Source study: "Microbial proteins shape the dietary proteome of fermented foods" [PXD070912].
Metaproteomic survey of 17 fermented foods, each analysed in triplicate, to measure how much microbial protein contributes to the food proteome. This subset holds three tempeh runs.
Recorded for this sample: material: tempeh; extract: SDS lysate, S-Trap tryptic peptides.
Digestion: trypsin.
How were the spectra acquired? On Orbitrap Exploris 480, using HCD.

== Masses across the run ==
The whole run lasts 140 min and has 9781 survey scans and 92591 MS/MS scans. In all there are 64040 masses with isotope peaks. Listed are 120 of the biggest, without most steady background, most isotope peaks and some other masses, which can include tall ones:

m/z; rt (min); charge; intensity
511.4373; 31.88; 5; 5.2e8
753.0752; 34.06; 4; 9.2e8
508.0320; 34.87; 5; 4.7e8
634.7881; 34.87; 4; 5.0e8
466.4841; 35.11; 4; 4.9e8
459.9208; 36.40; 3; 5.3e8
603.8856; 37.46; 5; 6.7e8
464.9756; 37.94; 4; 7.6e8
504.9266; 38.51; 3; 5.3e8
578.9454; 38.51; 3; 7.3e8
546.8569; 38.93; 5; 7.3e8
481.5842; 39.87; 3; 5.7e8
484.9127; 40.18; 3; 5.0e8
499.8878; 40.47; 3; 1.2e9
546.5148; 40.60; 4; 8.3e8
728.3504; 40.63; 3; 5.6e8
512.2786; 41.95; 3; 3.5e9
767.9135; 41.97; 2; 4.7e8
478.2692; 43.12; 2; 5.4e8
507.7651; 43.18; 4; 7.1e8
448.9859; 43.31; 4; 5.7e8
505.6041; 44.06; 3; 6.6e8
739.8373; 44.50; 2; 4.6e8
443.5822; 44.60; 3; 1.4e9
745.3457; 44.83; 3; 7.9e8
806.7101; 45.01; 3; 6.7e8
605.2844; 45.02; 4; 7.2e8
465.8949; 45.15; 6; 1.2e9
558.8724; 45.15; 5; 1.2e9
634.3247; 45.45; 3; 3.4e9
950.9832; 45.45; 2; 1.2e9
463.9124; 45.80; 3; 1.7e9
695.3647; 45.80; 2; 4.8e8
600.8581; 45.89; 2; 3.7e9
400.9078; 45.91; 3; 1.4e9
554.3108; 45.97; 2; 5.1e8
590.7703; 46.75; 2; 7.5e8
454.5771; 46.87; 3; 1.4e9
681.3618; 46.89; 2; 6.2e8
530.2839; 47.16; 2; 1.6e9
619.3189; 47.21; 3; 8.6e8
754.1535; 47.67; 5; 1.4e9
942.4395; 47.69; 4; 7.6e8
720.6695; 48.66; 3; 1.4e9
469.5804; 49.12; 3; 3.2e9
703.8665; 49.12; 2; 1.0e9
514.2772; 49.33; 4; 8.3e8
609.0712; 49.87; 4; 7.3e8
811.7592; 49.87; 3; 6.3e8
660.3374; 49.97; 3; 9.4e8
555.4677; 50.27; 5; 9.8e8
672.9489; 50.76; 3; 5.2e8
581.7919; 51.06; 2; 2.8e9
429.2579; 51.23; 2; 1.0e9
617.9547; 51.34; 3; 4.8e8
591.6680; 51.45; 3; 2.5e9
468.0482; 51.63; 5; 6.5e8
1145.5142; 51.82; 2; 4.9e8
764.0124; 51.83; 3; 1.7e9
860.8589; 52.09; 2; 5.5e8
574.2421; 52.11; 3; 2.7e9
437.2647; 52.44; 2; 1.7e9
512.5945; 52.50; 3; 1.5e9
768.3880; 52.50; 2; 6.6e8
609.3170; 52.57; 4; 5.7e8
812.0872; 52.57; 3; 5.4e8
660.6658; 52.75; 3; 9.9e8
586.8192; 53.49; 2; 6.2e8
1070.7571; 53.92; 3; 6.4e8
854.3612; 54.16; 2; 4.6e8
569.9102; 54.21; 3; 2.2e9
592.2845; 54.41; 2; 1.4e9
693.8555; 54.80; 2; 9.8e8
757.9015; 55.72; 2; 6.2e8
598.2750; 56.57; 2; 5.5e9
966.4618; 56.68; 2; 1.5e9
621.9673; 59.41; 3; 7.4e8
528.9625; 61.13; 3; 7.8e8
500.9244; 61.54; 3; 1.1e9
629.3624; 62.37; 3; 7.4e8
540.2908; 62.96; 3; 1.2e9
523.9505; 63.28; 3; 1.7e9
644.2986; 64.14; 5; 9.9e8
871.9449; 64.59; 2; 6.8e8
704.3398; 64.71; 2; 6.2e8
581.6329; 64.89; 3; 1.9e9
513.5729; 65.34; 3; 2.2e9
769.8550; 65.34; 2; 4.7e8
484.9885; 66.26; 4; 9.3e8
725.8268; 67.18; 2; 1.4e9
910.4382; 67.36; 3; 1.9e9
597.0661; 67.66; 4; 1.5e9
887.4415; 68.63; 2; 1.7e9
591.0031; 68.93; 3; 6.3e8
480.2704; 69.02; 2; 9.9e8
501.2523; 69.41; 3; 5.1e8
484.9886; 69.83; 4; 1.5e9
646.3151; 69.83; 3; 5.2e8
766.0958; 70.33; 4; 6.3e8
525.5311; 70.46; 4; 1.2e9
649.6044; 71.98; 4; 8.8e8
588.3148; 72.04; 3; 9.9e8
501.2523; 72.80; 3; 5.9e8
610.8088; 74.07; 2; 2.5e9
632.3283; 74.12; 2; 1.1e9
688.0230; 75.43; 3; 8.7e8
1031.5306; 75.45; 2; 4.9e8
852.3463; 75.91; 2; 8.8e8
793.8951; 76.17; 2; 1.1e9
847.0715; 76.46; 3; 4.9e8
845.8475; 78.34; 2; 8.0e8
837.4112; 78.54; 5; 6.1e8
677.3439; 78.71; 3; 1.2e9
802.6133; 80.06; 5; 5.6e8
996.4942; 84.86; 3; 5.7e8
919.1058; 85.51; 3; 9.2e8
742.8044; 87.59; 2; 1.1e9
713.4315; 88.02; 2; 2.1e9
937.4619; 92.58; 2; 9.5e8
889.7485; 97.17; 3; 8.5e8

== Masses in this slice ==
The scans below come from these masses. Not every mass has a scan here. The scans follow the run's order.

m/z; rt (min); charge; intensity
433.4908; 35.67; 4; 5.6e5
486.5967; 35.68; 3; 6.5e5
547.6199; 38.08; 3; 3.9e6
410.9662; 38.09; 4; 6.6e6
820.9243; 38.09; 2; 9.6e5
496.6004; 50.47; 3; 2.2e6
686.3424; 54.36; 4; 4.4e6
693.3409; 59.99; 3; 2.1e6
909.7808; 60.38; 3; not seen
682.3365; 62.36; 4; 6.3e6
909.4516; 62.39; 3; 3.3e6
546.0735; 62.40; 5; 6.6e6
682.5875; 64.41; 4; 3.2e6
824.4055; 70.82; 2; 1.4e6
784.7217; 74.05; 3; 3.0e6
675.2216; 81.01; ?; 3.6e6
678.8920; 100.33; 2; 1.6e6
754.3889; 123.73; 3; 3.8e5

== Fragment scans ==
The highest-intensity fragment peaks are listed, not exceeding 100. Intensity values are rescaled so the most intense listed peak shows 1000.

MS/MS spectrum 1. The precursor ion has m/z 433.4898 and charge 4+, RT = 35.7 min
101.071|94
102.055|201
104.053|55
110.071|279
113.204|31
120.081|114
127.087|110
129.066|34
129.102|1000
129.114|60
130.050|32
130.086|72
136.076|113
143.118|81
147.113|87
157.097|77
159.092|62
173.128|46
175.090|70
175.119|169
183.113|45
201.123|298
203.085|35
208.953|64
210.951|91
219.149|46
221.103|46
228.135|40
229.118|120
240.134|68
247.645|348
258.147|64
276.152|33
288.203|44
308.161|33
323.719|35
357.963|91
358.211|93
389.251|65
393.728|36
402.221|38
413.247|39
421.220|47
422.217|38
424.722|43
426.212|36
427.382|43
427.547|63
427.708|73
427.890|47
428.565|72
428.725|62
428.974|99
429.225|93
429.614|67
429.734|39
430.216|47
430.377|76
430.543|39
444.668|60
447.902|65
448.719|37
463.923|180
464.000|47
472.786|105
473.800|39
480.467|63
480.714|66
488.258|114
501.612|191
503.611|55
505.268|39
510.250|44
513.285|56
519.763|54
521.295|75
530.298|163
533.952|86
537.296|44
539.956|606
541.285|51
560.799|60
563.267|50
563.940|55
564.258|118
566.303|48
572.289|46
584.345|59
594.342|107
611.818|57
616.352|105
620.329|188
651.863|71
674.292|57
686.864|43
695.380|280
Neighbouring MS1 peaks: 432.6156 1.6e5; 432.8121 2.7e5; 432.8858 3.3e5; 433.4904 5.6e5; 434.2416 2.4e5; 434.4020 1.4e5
Identified fragments:
y14(3+): 539.956
a2: 201.123
y12(2+): 695.380
y13(3+): 501.612
y12(3+): 463.923
y1: 175.119
y9(2+): 530.298
b2: 229.118
y4: 488.258
y10(2+): 594.342
y8(2+): 472.786
y5: 616.352
imm. Q: 101.071
y9-18(2+): 521.295
y11(2+): 651.863
imm. R: 129.114
y12-17(2+): 686.864
Proposed sequence: IDLSDKDISKKNQAR
Reliability: firm, 99%
Other possibilities: none close

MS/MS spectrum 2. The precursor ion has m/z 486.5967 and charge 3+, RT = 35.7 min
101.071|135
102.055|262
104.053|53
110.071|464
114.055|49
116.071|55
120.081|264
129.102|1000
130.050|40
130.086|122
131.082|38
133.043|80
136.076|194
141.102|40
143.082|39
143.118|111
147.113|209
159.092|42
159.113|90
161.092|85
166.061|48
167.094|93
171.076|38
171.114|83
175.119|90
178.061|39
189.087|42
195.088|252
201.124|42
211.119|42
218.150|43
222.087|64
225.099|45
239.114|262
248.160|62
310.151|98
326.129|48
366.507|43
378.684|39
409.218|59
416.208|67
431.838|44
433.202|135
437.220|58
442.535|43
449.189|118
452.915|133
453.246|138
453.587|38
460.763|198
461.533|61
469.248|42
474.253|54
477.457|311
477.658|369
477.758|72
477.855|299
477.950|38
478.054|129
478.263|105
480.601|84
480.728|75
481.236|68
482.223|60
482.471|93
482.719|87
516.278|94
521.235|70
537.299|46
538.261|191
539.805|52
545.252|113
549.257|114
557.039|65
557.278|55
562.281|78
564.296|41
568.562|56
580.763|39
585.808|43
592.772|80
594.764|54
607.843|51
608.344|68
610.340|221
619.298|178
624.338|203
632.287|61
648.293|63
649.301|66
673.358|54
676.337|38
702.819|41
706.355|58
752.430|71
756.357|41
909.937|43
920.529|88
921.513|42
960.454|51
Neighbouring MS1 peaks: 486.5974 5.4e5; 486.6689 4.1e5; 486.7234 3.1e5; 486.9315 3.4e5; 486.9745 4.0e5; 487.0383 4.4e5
Identified fragments:
y1-18: 129.102
imm. H: 110.071
imm. F: 120.081
imm. E: 102.055
b2: 239.114
y12(2+): 610.340
y1: 147.113
y6: 624.338
y9(2+): 460.763
b5: 538.261
y13(3+) iso1: 453.246
y13(3+): 452.915
y1-17: 130.086
b3: 310.151
y10-18(2+): 516.278
y9: 920.529
y7: 752.430
y2: 248.160
b4: 409.218
b7: 706.355
y2-17(2+): 116.071
y5: 537.299
a2: 211.119
Proposed sequence: THAVEPAKSAFATK
Reliability: firm, 99%
Other possibilities: none close

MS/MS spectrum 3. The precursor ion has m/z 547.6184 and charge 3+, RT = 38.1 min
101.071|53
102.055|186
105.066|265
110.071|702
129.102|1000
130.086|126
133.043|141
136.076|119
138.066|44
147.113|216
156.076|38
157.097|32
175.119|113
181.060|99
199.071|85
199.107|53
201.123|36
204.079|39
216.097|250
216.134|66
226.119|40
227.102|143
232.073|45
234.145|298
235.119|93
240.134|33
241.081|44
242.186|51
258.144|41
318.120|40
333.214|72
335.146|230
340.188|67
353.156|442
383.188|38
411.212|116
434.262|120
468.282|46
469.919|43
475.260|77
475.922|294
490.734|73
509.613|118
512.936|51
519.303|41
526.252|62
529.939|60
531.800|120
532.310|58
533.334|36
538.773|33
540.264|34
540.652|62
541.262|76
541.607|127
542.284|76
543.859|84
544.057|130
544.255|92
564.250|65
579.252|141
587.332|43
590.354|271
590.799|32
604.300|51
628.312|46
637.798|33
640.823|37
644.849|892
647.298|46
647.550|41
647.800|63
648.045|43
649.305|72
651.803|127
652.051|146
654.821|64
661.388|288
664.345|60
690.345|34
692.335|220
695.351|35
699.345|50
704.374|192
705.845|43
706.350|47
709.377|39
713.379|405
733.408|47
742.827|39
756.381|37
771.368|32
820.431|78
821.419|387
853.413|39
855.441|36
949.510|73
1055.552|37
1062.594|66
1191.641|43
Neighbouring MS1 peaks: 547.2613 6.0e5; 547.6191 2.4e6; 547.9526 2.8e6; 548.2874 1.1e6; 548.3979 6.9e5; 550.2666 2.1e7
Identified fragments:
y1-18: 129.102
y12(2+): 644.849
imm. H: 110.071
b3: 353.156
y13(2+): 713.379
y8: 821.419
y2: 234.145
y13(3+): 475.922
y7: 661.388
y6: 590.354
b2: 216.097
b3-18: 335.146
b6: 692.335
y1: 147.113
y13-18(2+): 704.374
imm. E: 102.055
int PE: 227.102
b5: 579.252
imm. C(cam): 133.043
y1-17: 130.086
y10(2+): 531.800
y4: 434.262
y8(2+): 411.212
int HP: 235.119
b2-17: 199.071
b7: 820.431
y9(2+): 475.260
y9: 949.510
b8(2+): 490.734
y3: 333.214
int PEL: 340.188
y10: 1062.594
y2-18: 216.134
b12(2+): 654.821
b9(2+): 526.252
a6: 664.345
int PE-28: 199.107
imm. Q: 101.071
b11(2+): 604.300
int LK: 242.186
int PELKC[Carbamidomethyl]A: 699.345
int PELKC[Carbamidomethyl]: 628.312
int PELK: 468.282
int C[Carbamidomethyl]A: 232.073
y11: 1191.641
int GVT: 258.144
int C[Carbamidomethyl]A-28: 204.079
y5: 533.334
int VT: 201.123
b13-18(2+): 695.351
int GVT-18: 240.134
int GV: 157.097
Proposed sequence: SQHPELKC[Carbamidomethyl]AGVTVSK
Reliability: firm, 99%
Other possibilities: none close

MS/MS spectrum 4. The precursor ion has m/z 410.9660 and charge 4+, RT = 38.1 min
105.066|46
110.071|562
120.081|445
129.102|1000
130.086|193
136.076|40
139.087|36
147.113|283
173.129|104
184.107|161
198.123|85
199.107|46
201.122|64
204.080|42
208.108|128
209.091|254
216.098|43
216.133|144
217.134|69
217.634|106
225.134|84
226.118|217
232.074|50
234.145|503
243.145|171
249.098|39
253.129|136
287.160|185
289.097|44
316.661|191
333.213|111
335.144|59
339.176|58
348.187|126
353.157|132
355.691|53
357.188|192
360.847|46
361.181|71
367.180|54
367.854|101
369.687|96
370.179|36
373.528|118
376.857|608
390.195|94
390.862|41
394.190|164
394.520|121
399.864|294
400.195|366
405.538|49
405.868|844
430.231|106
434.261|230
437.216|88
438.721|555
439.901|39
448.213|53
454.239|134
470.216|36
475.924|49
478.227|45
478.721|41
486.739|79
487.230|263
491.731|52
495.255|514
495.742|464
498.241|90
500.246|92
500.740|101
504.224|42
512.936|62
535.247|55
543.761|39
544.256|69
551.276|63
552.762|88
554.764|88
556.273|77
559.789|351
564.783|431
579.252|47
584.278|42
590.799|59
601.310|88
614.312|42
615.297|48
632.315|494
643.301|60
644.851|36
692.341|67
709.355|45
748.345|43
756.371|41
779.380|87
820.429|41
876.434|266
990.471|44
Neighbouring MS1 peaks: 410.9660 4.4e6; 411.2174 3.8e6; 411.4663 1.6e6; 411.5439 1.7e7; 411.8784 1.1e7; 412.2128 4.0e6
The same neutral mass as scan 3, at another charge and at about the same time. Recurring here: scan 3's b6, b7, y1, y2, y3, y4, y12(2+) and y13(3+).
Identified fragments:
y1-18: 129.102
imm. H: 110.071
y2: 234.145
y1: 147.113
y4: 434.261
y1-17: 130.086
y2-18: 216.133
b3: 353.157
y3: 333.213
y4(2+): 217.634
y12(3+): 430.231
b10(2+): 554.764
b6: 692.341
b3-18: 335.144
y13(3+): 475.924
b5: 579.252
b2: 216.098
b7: 820.429
b10(3+): 370.179
y12(2+): 644.851
Proposed sequence: SQHPELKC[Carbamidomethyl]AGVTVSK
Reliability: firm, 99%
Other possibilities: none close

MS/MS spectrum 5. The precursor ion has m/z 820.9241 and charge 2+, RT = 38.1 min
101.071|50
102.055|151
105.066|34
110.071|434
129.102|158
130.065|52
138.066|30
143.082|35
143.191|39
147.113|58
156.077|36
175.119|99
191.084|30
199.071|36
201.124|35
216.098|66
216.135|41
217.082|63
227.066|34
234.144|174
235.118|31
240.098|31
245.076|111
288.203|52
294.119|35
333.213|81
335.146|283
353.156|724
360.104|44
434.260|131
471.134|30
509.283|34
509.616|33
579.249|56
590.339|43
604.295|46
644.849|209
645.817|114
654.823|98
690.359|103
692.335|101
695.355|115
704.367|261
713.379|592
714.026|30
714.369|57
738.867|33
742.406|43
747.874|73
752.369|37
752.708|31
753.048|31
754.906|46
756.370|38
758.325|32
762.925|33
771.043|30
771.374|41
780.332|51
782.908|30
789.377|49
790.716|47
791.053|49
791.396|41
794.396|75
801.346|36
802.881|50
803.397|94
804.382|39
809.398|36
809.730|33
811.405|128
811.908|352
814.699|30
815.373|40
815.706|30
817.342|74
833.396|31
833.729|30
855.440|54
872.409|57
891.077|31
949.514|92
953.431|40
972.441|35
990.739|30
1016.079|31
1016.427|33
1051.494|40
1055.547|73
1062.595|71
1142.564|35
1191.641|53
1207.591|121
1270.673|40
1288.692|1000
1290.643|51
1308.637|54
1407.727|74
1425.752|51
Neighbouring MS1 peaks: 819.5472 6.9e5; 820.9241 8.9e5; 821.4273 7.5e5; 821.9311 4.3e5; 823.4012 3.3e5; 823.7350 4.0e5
Same neutral mass as scan 3, at another charge and at about the same time. Shared peaks include scan 3's y2, y3, y4, y9, y10, y11, y12(2+) and y13(2+).
Identified fragments:
y12: 1288.692
b3: 353.156
y13(2+): 713.379
imm. H: 110.071
b3-18: 335.146
y12(2+): 644.849
y2: 234.144
y1-18: 129.102
imm. E: 102.055
y4: 434.260
b11: 1207.591
b13-18(2+): 695.355
b12-18(2+): 645.817
b6: 692.335
b12(2+): 654.823
b7-17: 803.397
y9: 949.514
y3: 333.213
b14(2+): 747.874
y10: 1062.595
b2: 216.098
y1: 147.113
b5: 579.249
b12: 1308.637
y11: 1191.641
y13: 1425.752
imm. Q: 101.071
b11(2+): 604.295
y2-18: 216.135
y12-18: 1270.673
b9: 1051.494
b2-17: 199.071
int VT: 201.124
b14-18(2+): 738.867
int HP: 235.118
Proposed sequence: SQHPELKC[Carbamidomethyl]AGVTVSK
Reliability: firm, 99%
Other possibilities: none close

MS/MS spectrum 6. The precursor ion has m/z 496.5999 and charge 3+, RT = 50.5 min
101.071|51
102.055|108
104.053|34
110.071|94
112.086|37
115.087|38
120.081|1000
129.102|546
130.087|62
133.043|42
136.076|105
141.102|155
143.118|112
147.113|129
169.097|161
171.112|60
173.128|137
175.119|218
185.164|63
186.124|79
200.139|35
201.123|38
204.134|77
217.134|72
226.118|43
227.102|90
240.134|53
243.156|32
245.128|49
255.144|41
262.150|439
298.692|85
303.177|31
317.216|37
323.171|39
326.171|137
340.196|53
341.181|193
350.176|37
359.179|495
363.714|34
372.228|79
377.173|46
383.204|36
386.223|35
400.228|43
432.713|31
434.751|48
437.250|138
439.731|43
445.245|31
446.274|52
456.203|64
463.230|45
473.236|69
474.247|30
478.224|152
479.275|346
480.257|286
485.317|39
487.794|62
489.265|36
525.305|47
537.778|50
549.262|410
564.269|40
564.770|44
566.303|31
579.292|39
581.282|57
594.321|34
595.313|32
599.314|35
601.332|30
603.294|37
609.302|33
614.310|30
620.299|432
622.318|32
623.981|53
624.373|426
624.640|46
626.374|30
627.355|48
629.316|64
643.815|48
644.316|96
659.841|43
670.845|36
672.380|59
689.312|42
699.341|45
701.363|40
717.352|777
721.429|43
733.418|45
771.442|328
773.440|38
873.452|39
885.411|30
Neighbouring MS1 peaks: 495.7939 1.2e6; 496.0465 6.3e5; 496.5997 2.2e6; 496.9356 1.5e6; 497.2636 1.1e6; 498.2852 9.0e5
Identified fragments:
imm. F: 120.081
y7: 717.352
y7(2+): 359.179
y2: 262.150
y6: 620.299
b6: 624.373
y5: 549.262
b7: 771.442
y1: 175.119
int PAAT: 341.181
int PA: 169.097
b3-18(2+): 141.102
y4: 478.224
int PEV: 326.171
a2: 143.118
imm. E: 102.055
int PE: 227.102
int GK: 186.124
int FP-28: 217.134
int PEVF: 473.236
b2: 171.112
int PAA: 240.134
int FP: 245.128
b8(2+): 434.751
b5: 525.305
y3: 377.173
y7-18: 699.341
imm. R-17: 112.086
y7-18(2+): 350.176
b7(2+): 386.223
y8(2+): 432.713
Proposed sequence: LGKPEVFPAATDSR
Reliability: firm, 99%
Other possibilities: none close

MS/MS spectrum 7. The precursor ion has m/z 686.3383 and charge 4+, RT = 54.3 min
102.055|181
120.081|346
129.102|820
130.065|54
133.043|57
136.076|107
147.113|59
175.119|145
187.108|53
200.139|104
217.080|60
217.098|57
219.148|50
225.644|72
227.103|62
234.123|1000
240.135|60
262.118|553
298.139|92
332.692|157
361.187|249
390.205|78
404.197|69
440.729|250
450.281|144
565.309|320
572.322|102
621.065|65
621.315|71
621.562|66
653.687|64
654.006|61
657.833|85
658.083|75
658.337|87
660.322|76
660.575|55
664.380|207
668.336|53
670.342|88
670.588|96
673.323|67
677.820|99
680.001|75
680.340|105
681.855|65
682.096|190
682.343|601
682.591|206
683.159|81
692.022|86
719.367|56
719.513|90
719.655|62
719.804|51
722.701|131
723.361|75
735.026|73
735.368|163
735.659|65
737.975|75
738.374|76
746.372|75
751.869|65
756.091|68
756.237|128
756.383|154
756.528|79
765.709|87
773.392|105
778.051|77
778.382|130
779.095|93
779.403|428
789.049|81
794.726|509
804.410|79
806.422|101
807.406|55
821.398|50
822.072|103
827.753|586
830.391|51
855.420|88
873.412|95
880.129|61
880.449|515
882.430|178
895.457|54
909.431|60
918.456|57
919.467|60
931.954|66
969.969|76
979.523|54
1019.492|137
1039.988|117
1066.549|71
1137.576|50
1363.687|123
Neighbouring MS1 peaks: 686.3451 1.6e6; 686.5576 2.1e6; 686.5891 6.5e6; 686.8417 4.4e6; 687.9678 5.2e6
Identified fragments:
a2: 234.123
y12(2+): 682.343
y22(3+): 827.753
b2: 262.118
y7: 880.449
y21(3+): 794.726
y6: 779.403
imm. F: 120.081
y4: 565.309
y7(2+): 440.729
b3: 361.187
y5: 664.380
imm. E: 102.055
b16(2+): 882.430
y5(2+): 332.692
y1: 175.119
y3: 450.281
y18(2+): 1019.492
y19(3+): 722.701
y12: 1363.687
b19(2+): 1039.988
y18(3+) iso1: 680.340
y14-17(2+): 773.392
int AK: 200.139
p-64(4+) iso1: 670.588
b16-18(2+): 873.412
int PEA: 298.139
y15(2+): 855.420
p-64(4+): 670.342
y23(4+) iso2: 658.337
y20(3+): 765.709
y23(4+): 657.833
b7: 804.410
y6(2+): 390.205
y17(2+): 969.969
y18(3+): 680.001
y23(4+) iso1: 658.083
y3(2+): 225.644
y22(4+) iso1: 621.315
y9: 1066.549
b17(2+): 931.954
y22(4+) iso2: 621.562
y22(4+): 621.065
int PE: 227.103
int SE: 217.080
b8 iso1: 919.467
b8: 918.456
y8: 979.523
int VS: 187.108
b15-17(2+): 830.391
y10: 1137.576
Proposed sequence: NFVSEKVNDM[Oxidation]AKPEASVTDVDFKR
Reliability: firm, 99%
Other possibilities: none close

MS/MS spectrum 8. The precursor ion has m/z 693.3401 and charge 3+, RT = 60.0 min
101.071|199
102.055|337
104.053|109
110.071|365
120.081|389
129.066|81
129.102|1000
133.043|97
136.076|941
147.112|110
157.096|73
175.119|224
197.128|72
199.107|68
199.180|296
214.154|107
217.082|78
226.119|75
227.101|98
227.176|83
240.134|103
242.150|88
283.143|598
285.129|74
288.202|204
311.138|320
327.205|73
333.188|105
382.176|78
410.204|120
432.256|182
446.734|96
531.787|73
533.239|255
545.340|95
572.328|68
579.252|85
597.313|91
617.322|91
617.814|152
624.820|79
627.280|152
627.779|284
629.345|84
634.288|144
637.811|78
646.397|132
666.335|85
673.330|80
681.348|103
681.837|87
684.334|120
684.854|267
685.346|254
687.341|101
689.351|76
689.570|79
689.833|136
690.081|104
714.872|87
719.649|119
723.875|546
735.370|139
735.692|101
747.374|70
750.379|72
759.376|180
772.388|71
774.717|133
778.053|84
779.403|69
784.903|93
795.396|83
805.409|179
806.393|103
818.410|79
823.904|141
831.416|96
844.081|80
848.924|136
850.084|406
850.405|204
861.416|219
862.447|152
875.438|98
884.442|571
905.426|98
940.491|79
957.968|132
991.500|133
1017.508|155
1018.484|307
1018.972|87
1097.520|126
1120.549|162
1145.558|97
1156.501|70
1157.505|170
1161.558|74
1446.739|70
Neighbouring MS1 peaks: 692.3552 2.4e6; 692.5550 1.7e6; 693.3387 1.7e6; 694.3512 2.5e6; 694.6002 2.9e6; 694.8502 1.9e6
Identified fragments:
imm. Y: 136.076
a2: 283.143
y16(2+): 884.442
y13(2+): 723.875
imm. F: 120.081
imm. E: 102.055
b2: 311.138
y1: 175.119
y4: 432.256
y14(2+): 805.409
y10: 1120.549
y15(2+): 848.924
y9: 991.500
y17(2+): 957.968
y3: 333.188
p-18(3+): 687.341
y16-18(2+): 875.438
y5: 545.340
y13-18(2+): 714.872
y11(2+): 624.820
b3: 382.176
int PTK: 327.205
y13: 1446.739
Proposed sequence: YFASYPTKEESETLVSAR
Reliability: firm, 99%
Other possibilities: none close

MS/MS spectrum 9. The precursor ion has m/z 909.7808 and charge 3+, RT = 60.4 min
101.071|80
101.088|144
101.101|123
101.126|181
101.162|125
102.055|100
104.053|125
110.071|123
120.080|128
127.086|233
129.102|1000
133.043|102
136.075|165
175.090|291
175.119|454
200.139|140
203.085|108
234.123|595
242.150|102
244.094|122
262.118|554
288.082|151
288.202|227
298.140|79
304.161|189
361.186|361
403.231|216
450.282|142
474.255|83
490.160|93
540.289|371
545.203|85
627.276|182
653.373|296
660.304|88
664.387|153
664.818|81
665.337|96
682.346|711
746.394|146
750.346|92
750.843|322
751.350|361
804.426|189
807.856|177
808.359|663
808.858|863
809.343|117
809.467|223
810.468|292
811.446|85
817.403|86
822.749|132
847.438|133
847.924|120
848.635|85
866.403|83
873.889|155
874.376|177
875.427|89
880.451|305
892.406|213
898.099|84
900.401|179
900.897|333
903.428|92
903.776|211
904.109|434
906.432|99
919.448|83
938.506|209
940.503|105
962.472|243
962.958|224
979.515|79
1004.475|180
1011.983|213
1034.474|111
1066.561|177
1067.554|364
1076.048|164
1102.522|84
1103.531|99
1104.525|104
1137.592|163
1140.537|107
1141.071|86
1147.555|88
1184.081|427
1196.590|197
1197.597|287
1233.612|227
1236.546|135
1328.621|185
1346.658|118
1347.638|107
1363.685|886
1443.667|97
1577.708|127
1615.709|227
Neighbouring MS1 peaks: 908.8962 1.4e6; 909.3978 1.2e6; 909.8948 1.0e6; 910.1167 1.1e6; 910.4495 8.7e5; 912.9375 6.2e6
Against scan 7, this peptide measures about 15.00 Da lighter. Recurring here: scan 7's y3, y5, y7, y8, y9, y10, y12 and y12(2+). Shifted by that mass, divided by the ion's charge: scan 7's y17(2+) to 962.472, y18(2+) to 1011.983, y22(3+) to 822.749.
Identified fragments:
y12: 1363.685
y12(2+): 682.346
a2: 234.123
b2: 262.118
y1: 175.119
p-17(3+): 904.109
y21(2+): 1184.081
b3: 361.186
y7: 880.451
y17(2+): 962.472
y22(2+): 1233.612
y18(2+): 1011.983
p-18(3+): 903.776
b7: 804.426
y9: 1066.561
y19(2+): 1076.048
y10: 1137.592
y5: 664.387
y13(2+): 746.394
y3: 450.282
b11: 1236.546
y15(2+): 847.438
y22(3+): 822.749
imm. F: 120.080
imm. M: 104.053
b12-18: 1346.658
b9: 1034.474
b12-17: 1347.638
imm. E: 102.055
b13-18: 1443.667
b16-17(2+): 866.403
b8: 919.448
int PEA: 298.140
y8: 979.515
Proposed sequence: NFVSEKVN[Deamidated]DMAKPEASVTDVDFKR
Reliability: firm, 98%
Other possibilities: none close

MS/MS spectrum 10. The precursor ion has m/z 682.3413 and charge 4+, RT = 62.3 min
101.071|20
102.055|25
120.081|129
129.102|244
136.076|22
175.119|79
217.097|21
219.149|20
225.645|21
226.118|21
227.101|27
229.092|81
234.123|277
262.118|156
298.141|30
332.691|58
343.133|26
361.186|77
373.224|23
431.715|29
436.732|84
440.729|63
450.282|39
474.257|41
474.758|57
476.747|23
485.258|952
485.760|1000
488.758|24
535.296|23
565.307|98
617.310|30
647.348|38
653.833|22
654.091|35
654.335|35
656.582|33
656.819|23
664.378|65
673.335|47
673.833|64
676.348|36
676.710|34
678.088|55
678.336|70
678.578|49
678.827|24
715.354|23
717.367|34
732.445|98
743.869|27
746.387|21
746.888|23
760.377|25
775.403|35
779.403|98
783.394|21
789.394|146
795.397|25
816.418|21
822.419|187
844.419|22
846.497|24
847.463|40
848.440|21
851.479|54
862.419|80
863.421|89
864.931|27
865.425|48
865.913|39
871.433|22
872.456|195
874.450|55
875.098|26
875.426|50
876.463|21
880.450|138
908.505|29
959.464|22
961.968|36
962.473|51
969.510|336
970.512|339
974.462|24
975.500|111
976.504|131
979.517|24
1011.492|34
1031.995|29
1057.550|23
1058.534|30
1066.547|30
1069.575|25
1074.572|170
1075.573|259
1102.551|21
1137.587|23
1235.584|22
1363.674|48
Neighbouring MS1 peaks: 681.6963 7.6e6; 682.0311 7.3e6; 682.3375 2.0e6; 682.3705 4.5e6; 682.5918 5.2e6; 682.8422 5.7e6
Compared with scan 9, this peptide measures about 0.98 Da lighter. Shared peaks include scan 9's y1, y3, y5, y7, y8, y9, y10 and y13(2+). Shifted by that mass, divided by the ion's charge: scan 9's b11 to 1235.584, y17(2+) to 961.968, y18(2+) to 1011.492, y22(3+) to 822.419.
Identified fragments:
a2: 234.123
y22(3+): 822.419
b2: 262.118
y21(3+): 789.394
y7: 880.450
imm. F: 120.081
y6: 779.403
y4: 565.307
y7-17: 863.421
y1: 175.119
b3: 361.186
p-17(4+) iso1: 678.336
y5: 664.378
b12-17(2+): 673.833
y7(2+): 440.729
y5(2+): 332.691
p-17(4+): 678.088
y17(2+) iso1: 962.473
b12: 1363.674
b16-18(2+): 865.425
b12-18(2+): 673.335
b16-17(2+): 865.913
y3: 450.282
y5-17: 647.348
y17(2+): 961.968
y19(3+): 717.367
y18(2+): 1011.492
int PEA: 298.141
y9: 1066.547
b19(2+): 1031.995
imm. E: 102.055
y20(3+): 760.377
b18(2+): 974.462
y8: 979.517
y13(2+) iso1: 746.888
y10: 1137.587
y23(4+): 653.833
b11: 1235.584
y23(3+): 871.433
y13(2+): 746.387
y3(2+): 225.645
Proposed sequence: NFVSEKVNDMAKPEASVTDVDFKR
Reliability: firm, 99%
Other possibilities: none close
Probable co-eluting peptide: NNNPFKFLVPPQESQKR (3+, m/z 681.70): b2 229.092, b3 343.133, b6 715.354, y6 775.403, b7 862.419, y7 872.456, y8 969.510, b8 975.500, b9 1074.572

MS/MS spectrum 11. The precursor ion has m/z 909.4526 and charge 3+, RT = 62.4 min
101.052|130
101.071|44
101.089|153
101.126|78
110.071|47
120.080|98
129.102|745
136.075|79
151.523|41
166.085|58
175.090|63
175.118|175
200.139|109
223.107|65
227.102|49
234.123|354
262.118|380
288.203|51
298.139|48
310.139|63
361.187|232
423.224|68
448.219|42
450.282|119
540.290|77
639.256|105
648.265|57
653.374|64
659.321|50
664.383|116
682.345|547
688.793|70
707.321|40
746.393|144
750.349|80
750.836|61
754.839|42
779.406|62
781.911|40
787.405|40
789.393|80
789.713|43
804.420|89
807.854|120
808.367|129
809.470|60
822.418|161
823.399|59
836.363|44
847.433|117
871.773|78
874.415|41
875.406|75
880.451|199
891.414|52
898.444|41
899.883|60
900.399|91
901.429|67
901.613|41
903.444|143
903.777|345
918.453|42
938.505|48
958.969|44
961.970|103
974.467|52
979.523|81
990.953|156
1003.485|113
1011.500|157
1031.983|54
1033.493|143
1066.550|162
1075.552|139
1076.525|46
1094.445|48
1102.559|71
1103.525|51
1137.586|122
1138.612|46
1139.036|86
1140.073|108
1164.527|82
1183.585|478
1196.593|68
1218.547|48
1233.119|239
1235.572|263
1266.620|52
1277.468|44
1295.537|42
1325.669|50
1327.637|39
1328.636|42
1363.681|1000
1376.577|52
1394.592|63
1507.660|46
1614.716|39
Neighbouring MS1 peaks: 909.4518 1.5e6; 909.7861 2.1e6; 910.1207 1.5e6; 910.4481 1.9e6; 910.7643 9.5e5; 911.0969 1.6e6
The same neutral mass as scan 10, at another charge and at about the same time. The peaks in common include that scan's y8, y9, y10, y13(2+), y17(2+), y18(2+), y21(3+) and y22(3+).
Identified fragments:
b12: 1363.681
b12(2+): 682.345
y21(2+): 1183.585
b2: 262.118
a2: 234.123
p-17(3+): 903.777
b11: 1235.572
y22(2+): 1233.119
b3: 361.187
y7: 880.451
y1: 175.118
y9: 1066.550
y22(3+): 822.418
y18(2+): 1011.500
y13(2+): 746.393
p-18(3+): 903.444
b9: 1033.493
y19(2+): 1075.552
y10: 1137.586
y3: 450.282
y15(2+): 847.433
y5: 664.383
int AK: 200.139
y20(2+): 1140.073
y17(2+): 961.970
imm. F: 120.080
b7: 804.420
b21(2+): 1139.036
b10: 1164.527
y8: 979.523
y21(3+): 789.393
y6: 779.406
b19(2+): 1031.983
y11: 1266.620
b18(2+): 974.467
int PE: 227.102
int PEA: 298.139
b11-17: 1218.547
b4: 448.219
b16(2+): 874.415
b7-17: 787.405
y14(2+): 781.911
Proposed sequence: NFVSEKVNDMAKPEASVTDVDFKR
Reliability: firm, 99%
Other possibilities: none close

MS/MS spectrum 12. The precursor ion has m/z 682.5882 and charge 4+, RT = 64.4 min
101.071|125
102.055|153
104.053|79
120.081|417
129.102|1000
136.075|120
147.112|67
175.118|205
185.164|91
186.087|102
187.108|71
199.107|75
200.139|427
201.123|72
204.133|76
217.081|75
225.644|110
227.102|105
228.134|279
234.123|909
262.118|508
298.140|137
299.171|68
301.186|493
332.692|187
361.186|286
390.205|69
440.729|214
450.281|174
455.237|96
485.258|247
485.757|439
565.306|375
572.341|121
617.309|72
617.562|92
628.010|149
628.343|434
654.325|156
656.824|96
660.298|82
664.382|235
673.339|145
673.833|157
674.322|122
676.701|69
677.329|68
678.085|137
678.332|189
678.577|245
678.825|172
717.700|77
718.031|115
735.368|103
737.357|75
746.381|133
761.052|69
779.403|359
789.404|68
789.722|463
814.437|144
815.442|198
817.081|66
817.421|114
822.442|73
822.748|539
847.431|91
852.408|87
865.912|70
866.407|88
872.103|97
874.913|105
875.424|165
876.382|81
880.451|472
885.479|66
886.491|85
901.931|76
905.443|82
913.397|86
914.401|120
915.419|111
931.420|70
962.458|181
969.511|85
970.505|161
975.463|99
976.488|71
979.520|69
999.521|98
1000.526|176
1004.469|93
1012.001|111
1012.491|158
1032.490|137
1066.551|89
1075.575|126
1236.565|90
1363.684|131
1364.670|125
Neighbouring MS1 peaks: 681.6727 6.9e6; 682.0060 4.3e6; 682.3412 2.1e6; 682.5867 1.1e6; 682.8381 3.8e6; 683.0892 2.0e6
Same neutral mass as scan 9, at another charge, but 4 min later. Recurring here: scan 9's y7, y8, y9, y12, y15(2+), y17(2+), y18(2+) and y22(3+).
Identified fragments:
a2: 234.123
y22(3+): 822.748
b2: 262.118
y7: 880.451
y21(3+): 789.722
int AK: 200.139
imm. F: 120.081
y4: 565.306
y6: 779.403
b3: 361.186
p-17(4+) iso1: 678.577
y5: 664.382
y7(2+): 440.729
y1: 175.118
p-17(4+): 678.332
y5(2+): 332.692
y17(2+): 962.458
y3: 450.281
p-17(4+) iso2: 678.825
imm. E: 102.055
y12-18(2+): 673.339
int PEA: 298.140
p-18(4+): 678.085
b19(2+): 1032.490
y12: 1363.684
b12-17(2+): 674.322
y19(3+) iso1: 718.031
y18(2+): 1012.001
y3(2+): 225.644
b16(2+): 874.913
int PE: 227.102
y12(3+): 455.237
y22(4+) iso1: 617.562
y15(2+): 847.431
b11: 1236.565
y9: 1066.551
b16-17(2+): 866.407
imm. M: 104.053
y19(3+): 717.700
int SE: 217.081
int PE-28: 199.107
y22(4+): 617.309
int VT: 201.123
int VS: 187.108
b16-18(2+): 865.912
y6(2+): 390.205
y8: 979.520
Proposed sequence: NFVSEKVN[Deamidated]DMAKPEASVTDVDFKR
Reliability: good, 85%
Other possibilities: none close

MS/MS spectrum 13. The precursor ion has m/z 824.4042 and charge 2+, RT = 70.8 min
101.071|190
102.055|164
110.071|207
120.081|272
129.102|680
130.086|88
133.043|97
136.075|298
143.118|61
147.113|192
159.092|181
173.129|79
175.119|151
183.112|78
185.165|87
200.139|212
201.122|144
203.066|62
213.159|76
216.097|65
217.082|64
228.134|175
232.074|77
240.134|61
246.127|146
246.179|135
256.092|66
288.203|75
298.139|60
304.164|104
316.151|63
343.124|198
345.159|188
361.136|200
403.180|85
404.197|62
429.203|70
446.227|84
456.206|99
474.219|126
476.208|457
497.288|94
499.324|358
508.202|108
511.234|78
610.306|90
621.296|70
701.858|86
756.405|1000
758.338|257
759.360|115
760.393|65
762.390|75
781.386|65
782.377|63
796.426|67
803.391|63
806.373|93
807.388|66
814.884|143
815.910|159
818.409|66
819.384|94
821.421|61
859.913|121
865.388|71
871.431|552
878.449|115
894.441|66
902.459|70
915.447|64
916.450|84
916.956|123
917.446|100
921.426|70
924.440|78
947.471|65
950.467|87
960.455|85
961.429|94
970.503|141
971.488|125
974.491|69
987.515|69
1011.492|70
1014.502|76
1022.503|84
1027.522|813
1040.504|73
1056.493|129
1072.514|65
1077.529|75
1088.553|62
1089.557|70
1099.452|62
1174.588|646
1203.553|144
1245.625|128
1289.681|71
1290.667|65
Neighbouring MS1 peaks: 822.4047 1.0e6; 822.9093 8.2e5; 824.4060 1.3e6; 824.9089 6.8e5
Identified fragments:
y7: 756.405
y10: 1027.522
y1-18: 129.102
y11: 1174.588
y8: 871.431
y5: 499.324
imm. F: 120.081
int SDSA: 361.136
y1: 147.113
b2: 201.122
y9: 970.503
y2: 246.179
y12: 1245.625
b5: 474.219
b8-18: 759.360
int FGV: 304.164
b5-18: 456.206
imm. C(cam): 133.043
y1-17: 130.086
b4: 403.180
a2: 173.129
int PC[Carbamidomethyl]PGV: 511.234
b2-18: 183.112
b3: 316.151
b3-18: 298.139
Proposed sequence: ISDSAFGVDPC[Carbamidomethyl]PGVVK
Reliability: firm, 99%
Other possibilities: none close

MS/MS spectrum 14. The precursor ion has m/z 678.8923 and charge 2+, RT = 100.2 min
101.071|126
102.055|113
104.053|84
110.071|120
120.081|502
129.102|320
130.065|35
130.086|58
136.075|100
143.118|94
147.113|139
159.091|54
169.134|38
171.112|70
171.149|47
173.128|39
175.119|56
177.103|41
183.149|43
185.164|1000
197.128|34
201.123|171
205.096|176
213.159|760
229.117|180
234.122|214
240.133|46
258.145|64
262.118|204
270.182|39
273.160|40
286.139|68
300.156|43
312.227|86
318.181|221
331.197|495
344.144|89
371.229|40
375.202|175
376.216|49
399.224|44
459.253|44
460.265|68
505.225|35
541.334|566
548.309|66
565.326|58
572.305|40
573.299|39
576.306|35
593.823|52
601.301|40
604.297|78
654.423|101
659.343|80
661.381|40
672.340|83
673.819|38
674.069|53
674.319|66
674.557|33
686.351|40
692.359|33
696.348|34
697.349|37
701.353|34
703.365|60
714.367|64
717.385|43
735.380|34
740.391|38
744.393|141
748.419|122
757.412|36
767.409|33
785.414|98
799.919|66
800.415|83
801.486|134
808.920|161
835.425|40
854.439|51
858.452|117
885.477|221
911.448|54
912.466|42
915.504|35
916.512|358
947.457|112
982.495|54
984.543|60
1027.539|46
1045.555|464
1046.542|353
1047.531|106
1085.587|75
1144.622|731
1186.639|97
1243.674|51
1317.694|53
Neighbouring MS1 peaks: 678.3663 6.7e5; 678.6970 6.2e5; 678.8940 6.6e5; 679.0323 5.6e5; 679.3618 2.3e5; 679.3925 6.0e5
Identified fragments:
a2: 185.164
b2: 213.159
y10: 1144.622
y5: 541.334
imm. F: 120.081
y3: 331.197
y9: 1045.555
y8: 916.512
y1-18: 129.102
int VE: 229.117
int VE-28: 201.123
y1: 147.113
y7: 801.486
imm. E: 102.055
y6: 654.423
int VED: 344.144
b3: 312.227
b6: 703.365
y1-17: 130.086
y9-18: 1027.539
int EDFL: 505.225
Proposed sequence: LVVEDFLPLPSK
Reliability: firm, 99%
Other possibilities: none close
Probable co-eluting peptide: FGIVEGLMTTVHSITATQK (3+, m/z 678.36): b2 205.096, b3 318.181, y3 376.216, y7 748.419, y8 885.477, y9 984.543, y10 1085.587, y11 1186.639

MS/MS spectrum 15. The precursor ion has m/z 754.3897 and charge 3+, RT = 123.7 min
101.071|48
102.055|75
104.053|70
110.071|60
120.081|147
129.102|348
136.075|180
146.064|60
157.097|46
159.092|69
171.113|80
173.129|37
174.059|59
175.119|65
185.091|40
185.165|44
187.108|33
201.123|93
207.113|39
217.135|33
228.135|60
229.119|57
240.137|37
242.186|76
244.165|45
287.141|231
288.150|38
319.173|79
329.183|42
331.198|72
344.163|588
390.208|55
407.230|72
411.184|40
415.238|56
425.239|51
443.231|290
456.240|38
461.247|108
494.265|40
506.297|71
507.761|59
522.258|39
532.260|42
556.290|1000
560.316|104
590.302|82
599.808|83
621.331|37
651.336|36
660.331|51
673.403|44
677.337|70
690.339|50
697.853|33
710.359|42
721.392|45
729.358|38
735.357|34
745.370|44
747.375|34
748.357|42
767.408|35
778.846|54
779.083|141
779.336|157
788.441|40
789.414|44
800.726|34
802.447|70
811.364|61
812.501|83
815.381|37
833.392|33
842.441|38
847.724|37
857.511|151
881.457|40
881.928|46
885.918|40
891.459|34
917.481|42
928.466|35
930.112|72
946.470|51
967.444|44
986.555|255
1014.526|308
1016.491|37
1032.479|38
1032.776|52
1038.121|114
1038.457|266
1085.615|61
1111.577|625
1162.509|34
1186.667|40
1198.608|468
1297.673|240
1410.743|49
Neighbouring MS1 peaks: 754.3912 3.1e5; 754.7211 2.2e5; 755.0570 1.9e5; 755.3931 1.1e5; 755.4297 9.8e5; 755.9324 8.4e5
Identified fragments:
y11(2+): 556.290
y11: 1111.577
b3: 344.163
y12: 1198.608
int GV-28: 129.102
y10: 1014.526
b4: 443.231
y13: 1297.673
b2: 287.141
imm. F: 120.081
y5: 461.247
y6: 560.316
int SI: 201.123
y12(2+): 599.808
b5: 590.302
int LG: 171.113
y3: 319.173
imm. E: 102.055
y8: 802.447
imm. M: 104.053
b6: 677.337
y1: 175.119
a1: 146.064
b1: 174.059
y10(2+): 507.761
a4: 415.238
y4: 390.208
b9-18: 946.470
y14: 1410.743
int GV: 157.097
y7: 673.403
y9: 917.481
int SP: 185.091
int SI-28: 173.129
int PPDELV: 651.336
b8-18: 833.392
int VS: 187.108
Proposed sequence: [Acetyl]-MLGVFSSSIVSPPDELVAAGSR
Reliability: firm, 99%
Other possibilities: none close

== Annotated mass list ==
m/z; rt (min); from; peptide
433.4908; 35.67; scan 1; IDLSDKDISKKNQAR
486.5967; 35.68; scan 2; THAVEPAKSAFATK
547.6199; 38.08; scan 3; SQHPELKC[Carbamidomethyl]AGVTVSK
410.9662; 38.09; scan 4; SQHPELKC[Carbamidomethyl]AGVTVSK
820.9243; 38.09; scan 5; SQHPELKC[Carbamidomethyl]AGVTVSK
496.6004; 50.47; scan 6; LGKPEVFPAATDSR
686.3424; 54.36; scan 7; NFVSEKVNDM[Oxidation]AKPEASVTDVDFKR
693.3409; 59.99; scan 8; YFASYPTKEESETLVSAR
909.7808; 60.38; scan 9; NFVSEKVN[Deamidated]DMAKPEASVTDVDFKR
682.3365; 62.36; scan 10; NFVSEKVNDMAKPEASVTDVDFKR
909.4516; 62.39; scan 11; NFVSEKVNDMAKPEASVTDVDFKR
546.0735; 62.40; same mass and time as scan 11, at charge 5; NFVSEKVNDMAKPEASVTDVDFKR
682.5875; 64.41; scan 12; NFVSEKVN[Deamidated]DMAKPEASVTDVDFKR
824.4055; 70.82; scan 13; ISDSAFGVDPC[Carbamidomethyl]PGVVK
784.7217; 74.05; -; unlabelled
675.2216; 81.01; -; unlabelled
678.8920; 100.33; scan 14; LVVEDFLPLPSK
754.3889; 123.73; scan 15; [Acetyl]-MLGVFSSSIVSPPDELVAAGSR